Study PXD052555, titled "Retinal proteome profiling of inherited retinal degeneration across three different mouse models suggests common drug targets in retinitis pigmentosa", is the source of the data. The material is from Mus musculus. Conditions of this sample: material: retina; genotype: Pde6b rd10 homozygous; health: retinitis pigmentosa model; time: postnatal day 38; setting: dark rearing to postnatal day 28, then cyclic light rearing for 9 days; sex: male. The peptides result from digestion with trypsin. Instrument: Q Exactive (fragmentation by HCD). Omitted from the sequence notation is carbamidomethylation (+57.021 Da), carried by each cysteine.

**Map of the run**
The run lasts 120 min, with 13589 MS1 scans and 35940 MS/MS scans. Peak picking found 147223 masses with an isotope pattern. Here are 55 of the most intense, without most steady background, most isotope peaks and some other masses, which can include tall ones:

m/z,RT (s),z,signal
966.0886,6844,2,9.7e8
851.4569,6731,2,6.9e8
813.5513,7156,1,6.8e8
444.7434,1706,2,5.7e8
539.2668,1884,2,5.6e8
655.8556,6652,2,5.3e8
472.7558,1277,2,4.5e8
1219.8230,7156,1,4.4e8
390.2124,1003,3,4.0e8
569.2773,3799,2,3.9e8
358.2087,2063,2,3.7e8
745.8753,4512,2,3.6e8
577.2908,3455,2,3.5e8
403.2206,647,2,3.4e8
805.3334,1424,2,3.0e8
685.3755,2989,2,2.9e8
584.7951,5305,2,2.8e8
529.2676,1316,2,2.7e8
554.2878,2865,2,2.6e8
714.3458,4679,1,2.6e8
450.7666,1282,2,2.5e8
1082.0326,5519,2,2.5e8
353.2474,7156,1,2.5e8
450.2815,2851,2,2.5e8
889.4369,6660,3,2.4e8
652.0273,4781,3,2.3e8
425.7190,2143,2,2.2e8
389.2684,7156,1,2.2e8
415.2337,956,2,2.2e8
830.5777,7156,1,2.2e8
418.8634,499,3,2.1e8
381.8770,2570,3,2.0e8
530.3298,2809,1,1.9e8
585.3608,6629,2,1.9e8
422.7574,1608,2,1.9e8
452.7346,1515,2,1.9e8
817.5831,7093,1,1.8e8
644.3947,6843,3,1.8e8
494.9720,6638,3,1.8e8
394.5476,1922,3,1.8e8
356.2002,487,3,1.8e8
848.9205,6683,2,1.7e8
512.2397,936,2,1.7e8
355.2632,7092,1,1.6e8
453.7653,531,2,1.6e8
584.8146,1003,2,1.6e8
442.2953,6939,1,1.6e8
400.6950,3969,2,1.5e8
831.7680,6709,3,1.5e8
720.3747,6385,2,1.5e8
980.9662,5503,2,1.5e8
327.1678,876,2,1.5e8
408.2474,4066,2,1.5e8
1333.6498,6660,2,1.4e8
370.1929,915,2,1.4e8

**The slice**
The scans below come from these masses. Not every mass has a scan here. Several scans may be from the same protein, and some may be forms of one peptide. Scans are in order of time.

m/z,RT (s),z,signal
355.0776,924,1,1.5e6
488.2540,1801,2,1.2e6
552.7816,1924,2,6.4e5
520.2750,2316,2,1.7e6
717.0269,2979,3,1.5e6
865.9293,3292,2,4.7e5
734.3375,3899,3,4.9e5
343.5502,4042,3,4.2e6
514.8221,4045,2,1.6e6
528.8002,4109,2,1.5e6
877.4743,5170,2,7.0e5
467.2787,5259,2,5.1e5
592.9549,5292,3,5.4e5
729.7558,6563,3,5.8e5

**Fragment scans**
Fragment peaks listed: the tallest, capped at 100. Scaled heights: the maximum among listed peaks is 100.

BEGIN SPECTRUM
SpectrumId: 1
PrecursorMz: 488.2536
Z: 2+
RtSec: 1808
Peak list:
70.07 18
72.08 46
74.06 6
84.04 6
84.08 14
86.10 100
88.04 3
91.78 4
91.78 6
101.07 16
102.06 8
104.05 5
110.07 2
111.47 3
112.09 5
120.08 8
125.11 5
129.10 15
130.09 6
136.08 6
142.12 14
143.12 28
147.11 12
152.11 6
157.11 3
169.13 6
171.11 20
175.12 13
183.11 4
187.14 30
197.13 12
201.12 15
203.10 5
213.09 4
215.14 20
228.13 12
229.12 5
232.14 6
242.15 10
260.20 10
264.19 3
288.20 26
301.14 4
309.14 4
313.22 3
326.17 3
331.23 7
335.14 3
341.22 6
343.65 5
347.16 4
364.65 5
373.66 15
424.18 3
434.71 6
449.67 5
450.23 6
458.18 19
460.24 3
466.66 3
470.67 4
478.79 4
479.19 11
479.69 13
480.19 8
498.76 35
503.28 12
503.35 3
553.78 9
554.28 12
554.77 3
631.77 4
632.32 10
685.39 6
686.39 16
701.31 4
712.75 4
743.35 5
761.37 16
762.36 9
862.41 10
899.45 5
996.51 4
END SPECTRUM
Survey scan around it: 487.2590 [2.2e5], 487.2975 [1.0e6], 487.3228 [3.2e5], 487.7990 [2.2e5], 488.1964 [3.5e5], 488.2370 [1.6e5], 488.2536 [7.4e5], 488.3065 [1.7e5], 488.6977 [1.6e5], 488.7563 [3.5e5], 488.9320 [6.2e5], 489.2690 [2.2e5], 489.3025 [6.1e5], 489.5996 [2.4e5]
Peak identities:
74.06	immonium T
84.04	immonium E-H2O
84.08	immonium K-NH3
86.10	immonium L/I
88.04	immonium D
102.06	immonium E
129.10	y1-H2O
130.09	y1-NH3
147.11	y1
187.14	a2
197.13	b2-H2O
215.14	b2
260.20	y2
313.22	y3-H2O
326.17	b3-H2O
331.23	y3
503.28	y5
632.32	y6
743.35	y7-H2O
761.37	y7
862.41	y8
Match: LTEEGDALK
Confidence: 99%

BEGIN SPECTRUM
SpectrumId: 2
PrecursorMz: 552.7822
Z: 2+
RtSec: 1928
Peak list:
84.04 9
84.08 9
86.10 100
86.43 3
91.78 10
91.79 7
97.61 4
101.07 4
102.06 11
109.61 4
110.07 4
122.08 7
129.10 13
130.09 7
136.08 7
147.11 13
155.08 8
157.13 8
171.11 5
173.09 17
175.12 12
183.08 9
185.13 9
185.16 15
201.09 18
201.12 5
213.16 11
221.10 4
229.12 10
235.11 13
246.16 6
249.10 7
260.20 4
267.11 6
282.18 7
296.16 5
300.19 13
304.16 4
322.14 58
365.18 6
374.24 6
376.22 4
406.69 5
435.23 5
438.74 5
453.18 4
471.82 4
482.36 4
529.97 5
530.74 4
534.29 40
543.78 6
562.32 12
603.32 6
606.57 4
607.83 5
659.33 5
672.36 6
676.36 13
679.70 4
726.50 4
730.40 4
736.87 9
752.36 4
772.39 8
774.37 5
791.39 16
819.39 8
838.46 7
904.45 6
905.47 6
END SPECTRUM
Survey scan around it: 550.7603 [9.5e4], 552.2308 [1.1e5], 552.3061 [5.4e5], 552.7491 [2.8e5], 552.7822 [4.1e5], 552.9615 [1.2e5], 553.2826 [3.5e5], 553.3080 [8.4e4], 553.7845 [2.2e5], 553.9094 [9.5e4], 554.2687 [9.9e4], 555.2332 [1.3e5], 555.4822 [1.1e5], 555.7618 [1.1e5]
Peak identities:
84.04	immonium E-H2O
84.08	immonium K-NH3
86.10	immonium L/I
102.06	a1
129.10	y1-H2O
130.09	y1-NH3
147.11	y1
173.09	a2
183.08	b2-H2O
201.09	b2
260.20	y2
296.16	b3-H2O
374.24	y3
543.78	parent-H2O²⁺
562.32	y5
659.33	y6-NH3
676.36	y6
774.37	y7-NH3
791.39	y7
Match: EALDNSTNLK
Confidence: 99%

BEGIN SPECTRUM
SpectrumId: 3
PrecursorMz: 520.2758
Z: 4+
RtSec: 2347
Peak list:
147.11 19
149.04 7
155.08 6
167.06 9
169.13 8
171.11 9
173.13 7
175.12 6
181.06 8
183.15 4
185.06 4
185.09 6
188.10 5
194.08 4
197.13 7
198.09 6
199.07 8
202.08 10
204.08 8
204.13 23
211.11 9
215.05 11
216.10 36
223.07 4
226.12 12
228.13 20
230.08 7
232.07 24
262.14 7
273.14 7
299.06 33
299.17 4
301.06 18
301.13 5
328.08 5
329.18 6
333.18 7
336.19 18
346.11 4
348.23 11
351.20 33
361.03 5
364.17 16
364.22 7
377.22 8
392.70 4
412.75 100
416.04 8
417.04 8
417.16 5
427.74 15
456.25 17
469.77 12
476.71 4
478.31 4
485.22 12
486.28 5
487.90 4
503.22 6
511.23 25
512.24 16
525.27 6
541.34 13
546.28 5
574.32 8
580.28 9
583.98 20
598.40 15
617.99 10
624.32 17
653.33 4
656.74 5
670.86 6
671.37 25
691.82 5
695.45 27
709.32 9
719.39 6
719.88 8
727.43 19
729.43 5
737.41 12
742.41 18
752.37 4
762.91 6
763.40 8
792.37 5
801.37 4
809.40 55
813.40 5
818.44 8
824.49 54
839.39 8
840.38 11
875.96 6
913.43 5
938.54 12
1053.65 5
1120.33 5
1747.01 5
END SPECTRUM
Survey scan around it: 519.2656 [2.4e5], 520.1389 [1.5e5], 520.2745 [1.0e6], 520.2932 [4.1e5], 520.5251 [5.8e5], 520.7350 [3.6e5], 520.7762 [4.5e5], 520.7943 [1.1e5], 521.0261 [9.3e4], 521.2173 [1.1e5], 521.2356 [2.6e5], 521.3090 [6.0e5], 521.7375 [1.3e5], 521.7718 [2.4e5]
Peak identities:
147.11	y1
211.11	b2-NH3
228.13	b2
262.14	y2
329.18	b3
333.18	y3
336.19	y7²⁺
469.77	y10²⁺
574.32	y6
583.98	y17³⁺
670.86	y13²⁺
671.37	y7
719.39	y14²⁺
742.41	y8
762.91	y15²⁺
763.40	y15²⁺+i
938.54	y10
Match: VQTPQSPHQHPVAPGAIADK
Confidence: 99%

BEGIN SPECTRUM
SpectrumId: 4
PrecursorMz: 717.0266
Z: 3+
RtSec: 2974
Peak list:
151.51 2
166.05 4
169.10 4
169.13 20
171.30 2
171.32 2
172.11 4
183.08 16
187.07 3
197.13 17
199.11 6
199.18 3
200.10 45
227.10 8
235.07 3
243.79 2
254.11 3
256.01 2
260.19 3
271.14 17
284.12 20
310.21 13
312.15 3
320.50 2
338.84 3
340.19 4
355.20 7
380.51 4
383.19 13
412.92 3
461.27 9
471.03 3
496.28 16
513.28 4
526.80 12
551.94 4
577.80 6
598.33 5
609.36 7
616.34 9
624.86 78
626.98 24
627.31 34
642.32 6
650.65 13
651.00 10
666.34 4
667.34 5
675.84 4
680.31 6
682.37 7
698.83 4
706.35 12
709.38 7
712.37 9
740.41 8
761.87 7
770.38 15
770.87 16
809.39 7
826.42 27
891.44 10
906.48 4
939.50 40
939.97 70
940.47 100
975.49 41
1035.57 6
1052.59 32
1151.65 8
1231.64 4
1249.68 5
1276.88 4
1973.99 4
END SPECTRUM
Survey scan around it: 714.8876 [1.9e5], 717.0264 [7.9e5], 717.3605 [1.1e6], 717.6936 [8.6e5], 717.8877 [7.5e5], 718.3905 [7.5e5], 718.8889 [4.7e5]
Peak identities:
172.11	a2
183.08	b2-NH3
200.10	b2
254.11	b3-NH3
271.14	b3
340.19	int(PEL)
513.28	y10²⁺
577.80	y11²⁺
626.98	y17³⁺
627.31	y17³⁺+i
642.32	y12²⁺
706.35	y13²⁺
740.41	y8
761.87	y14-NH3²⁺
770.38	y14²⁺
891.44	y16²⁺
939.97	y17²⁺
940.47	y17²⁺+i
975.49	y18²⁺
Match: AQAPELQQEEERPGAVGSPR
Confidence: 90%

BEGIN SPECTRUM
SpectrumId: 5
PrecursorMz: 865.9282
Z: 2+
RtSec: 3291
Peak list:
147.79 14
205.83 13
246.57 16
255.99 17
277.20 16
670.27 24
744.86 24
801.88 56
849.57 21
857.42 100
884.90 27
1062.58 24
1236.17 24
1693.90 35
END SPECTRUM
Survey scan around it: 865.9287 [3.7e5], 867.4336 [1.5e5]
Peak identities:
857.42	b8
Match: VCEIQAGVRGCWPAK
Confidence: 60%

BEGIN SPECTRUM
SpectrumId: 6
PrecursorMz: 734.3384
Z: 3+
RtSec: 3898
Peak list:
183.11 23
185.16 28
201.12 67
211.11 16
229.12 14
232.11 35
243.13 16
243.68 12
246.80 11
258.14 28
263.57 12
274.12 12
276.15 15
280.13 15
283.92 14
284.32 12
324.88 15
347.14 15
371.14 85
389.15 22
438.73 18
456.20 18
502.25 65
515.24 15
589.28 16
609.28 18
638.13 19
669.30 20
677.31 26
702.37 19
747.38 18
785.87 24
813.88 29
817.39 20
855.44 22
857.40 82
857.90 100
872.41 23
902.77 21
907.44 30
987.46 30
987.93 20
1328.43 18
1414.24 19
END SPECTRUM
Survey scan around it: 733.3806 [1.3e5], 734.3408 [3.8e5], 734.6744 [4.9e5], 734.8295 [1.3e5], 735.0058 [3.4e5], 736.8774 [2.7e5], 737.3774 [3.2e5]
Peak identities:
201.12	a2
211.11	b2-H2O
229.12	b2
258.14	y2-H2O
276.15	y2
347.14	int(CVS)
371.14	b3-H2O
389.15	b3
502.25	y4
589.28	y5
702.37	y6
813.88	y15²⁺
817.39	y7
857.40	y16²⁺
857.90	y16²⁺+i
Match: EVCVSGGDHTQLTDLSPEEK
Confidence: 90%

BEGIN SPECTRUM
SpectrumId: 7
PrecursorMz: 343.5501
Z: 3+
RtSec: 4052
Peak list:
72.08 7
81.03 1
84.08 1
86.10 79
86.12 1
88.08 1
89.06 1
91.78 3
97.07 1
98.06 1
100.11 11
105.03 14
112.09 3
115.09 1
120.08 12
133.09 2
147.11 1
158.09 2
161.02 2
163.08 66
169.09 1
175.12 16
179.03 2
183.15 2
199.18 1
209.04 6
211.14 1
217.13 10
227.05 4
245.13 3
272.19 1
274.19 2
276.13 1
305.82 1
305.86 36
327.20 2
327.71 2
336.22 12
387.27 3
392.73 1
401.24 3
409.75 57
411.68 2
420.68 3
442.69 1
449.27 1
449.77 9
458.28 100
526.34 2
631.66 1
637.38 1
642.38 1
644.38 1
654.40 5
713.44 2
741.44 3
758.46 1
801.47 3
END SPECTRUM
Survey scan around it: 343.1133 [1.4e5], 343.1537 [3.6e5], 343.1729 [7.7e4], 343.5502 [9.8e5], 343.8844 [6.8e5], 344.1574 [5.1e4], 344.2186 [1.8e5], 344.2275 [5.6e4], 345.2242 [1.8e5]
Peak identities:
72.08	immonium V
86.10	immonium L/I
112.09	immonium R-NH3
120.08	immonium F
158.09	y1-NH3
175.12	y1
183.15	a2
211.14	b2
217.13	int(PF-CO)
245.13	int(PF)
272.19	y4²⁺
274.19	y2
276.13	int(FQ)
305.86	y7³⁺
327.71	y5-NH3²⁺
336.22	y5²⁺
387.27	y3
401.24	y6-NH3²⁺
409.75	y6²⁺
449.77	y7-NH3²⁺
458.28	y7²⁺
526.34	y4-NH3
642.38	b5
654.40	y5-NH3
741.44	int(PFQRLV)
801.47	y6-NH3
Match: LPFQRLVR
Confidence: 99%

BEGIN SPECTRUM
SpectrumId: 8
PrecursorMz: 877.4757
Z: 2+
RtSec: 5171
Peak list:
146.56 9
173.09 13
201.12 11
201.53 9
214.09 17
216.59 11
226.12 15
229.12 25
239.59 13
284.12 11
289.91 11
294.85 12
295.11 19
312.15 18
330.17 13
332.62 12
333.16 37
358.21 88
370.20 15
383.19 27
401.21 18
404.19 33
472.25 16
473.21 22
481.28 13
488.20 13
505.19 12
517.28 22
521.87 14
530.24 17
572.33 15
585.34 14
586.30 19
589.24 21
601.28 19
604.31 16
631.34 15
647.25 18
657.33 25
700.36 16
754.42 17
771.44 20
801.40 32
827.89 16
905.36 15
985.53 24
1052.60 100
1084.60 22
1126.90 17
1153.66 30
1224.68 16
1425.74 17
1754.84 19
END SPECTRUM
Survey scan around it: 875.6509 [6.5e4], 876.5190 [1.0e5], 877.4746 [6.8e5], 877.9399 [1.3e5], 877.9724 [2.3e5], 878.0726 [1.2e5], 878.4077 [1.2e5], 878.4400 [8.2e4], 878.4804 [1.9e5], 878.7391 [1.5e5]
Peak identities:
201.12	a2
229.12	b2
312.15	b3-H2O
330.17	b3
358.21	y4
383.19	b4-H2O
401.21	b4
481.28	int(PALAQ)
530.24	b5
601.28	b6
771.44	y8
1052.60	y11
1153.66	y12
1224.68	y13
Match: DITAEATPALAQTLPGGK
Confidence: 90%

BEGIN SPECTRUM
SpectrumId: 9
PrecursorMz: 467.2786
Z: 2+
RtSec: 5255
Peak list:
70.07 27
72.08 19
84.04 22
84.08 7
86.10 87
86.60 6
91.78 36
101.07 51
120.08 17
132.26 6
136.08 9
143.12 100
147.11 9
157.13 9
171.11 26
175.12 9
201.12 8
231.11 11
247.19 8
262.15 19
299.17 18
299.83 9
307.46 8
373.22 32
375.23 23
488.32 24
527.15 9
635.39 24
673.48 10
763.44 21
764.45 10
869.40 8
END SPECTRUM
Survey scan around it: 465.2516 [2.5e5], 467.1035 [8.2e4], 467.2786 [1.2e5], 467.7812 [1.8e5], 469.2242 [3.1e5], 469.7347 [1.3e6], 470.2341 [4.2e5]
Peak identities:
84.04	immonium Q-NH3
86.10	immonium L/I
101.07	immonium Q
120.08	immonium F
143.12	a2
171.11	b2
175.12	y1
201.12	int(IS)
262.15	y2
299.17	b3
373.22	y6-H2O²⁺
375.23	y3
488.32	y4
635.39	y5
763.44	y6
Match: GIQFLISR
Confidence: 99%

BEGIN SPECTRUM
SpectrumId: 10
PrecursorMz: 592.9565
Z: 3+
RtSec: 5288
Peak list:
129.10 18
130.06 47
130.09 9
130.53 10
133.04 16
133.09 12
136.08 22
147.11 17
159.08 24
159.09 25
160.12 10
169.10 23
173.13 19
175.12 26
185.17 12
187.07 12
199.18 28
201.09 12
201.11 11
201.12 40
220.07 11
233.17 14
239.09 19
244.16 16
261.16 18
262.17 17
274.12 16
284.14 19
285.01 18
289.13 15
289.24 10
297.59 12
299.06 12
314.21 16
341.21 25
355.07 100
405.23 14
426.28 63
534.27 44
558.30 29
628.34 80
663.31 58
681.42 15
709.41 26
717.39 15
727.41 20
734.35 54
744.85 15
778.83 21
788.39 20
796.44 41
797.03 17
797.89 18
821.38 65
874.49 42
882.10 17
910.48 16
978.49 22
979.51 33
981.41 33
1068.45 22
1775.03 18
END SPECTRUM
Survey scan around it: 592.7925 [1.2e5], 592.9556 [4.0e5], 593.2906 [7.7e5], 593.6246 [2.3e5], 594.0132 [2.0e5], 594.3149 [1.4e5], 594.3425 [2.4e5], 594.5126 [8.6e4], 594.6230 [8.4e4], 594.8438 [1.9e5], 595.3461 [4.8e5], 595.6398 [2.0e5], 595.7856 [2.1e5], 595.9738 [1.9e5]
Peak identities:
133.04	immonium C(cam)
159.09	immonium W
175.12	y1
262.17	b5²⁺
289.13	y2-NH3
405.23	y3
426.28	b4
534.27	y4
663.31	y5
681.42	a6
709.41	b6
734.35	y6
796.44	b7
821.38	y7
981.41	y8
1068.45	y9
Match: VRGLPWSCSAEEVMR
Confidence: 99%

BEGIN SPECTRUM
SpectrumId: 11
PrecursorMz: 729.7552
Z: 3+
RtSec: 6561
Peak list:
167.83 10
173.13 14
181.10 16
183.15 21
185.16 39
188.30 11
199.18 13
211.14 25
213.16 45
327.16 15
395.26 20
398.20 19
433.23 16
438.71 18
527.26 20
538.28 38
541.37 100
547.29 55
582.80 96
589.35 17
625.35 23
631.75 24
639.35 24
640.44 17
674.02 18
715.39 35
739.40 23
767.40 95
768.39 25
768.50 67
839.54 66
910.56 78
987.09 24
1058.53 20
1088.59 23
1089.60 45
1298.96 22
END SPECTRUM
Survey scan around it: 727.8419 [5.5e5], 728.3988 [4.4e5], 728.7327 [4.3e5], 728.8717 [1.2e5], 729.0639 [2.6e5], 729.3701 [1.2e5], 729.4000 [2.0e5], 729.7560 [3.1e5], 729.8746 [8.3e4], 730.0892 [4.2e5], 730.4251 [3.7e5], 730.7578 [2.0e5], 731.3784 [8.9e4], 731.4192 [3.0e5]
Peak identities:
183.15	int(PI-CO)
185.16	int(VL-CO)
211.14	int(PI)
213.16	int(VL)
327.16	int(PTQ)
395.26	int(PILA)
538.28	b10-H2O²⁺
541.37	y5
547.29	b10²⁺
582.80	b11²⁺
639.35	b12²⁺
640.44	y6
767.40	b7
768.50	y8
839.54	y9
910.56	y10
Match: PGRDVLEPTQALAAGAVPILAK
Confidence: 90%

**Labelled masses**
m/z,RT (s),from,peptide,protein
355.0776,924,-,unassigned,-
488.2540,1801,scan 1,LTEEGDALK,Akap12
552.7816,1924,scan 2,EALDNSTNLK,Tecpr1
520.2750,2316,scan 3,VQTPQSPHQHPVAPGAIADK,Iqsec3
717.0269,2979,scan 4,AQAPELQQEEERPGAVGSPR,Iqsec3
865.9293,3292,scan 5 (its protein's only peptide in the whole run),VCEIQAGVRGCWPAK (uncertain),"Fcgbpl1, if the peptide is right (rests on one peptide)"
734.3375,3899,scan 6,EVCVSGGDHTQLTDLSPEEK,Akap12
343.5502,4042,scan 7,LPFQRLVR,H3-3a (or a close relative)
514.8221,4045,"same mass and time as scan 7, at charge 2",LPFQRLVR,H3-3a (or a close relative)
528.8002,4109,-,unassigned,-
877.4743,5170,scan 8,DITAEATPALAQTLPGGK,Akap12
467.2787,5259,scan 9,GIQFLISR,Iqsec3
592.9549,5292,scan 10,VRGLPWSCSAEEVMR,Hnrnph2
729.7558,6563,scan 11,PGRDVLEPTQALAAGAVPILAK,Akap12

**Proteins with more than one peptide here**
- Scans 1, 6, 8 and 11: 4 peptides of A-kinase anchor protein 12 (Akap12, Q9WTQ5). These scans cover residues 452-471, 920-937, 1205-1226 and 1653-1661 of its 1684 residues.
- Scans 3, 4 and 9: 3 peptides of IQ motif and SEC7 domain-containing protein 3 (Iqsec3, Q3TES0). These scans cover residues 127-146, 239-258 and 673-680 of its 1195 residues.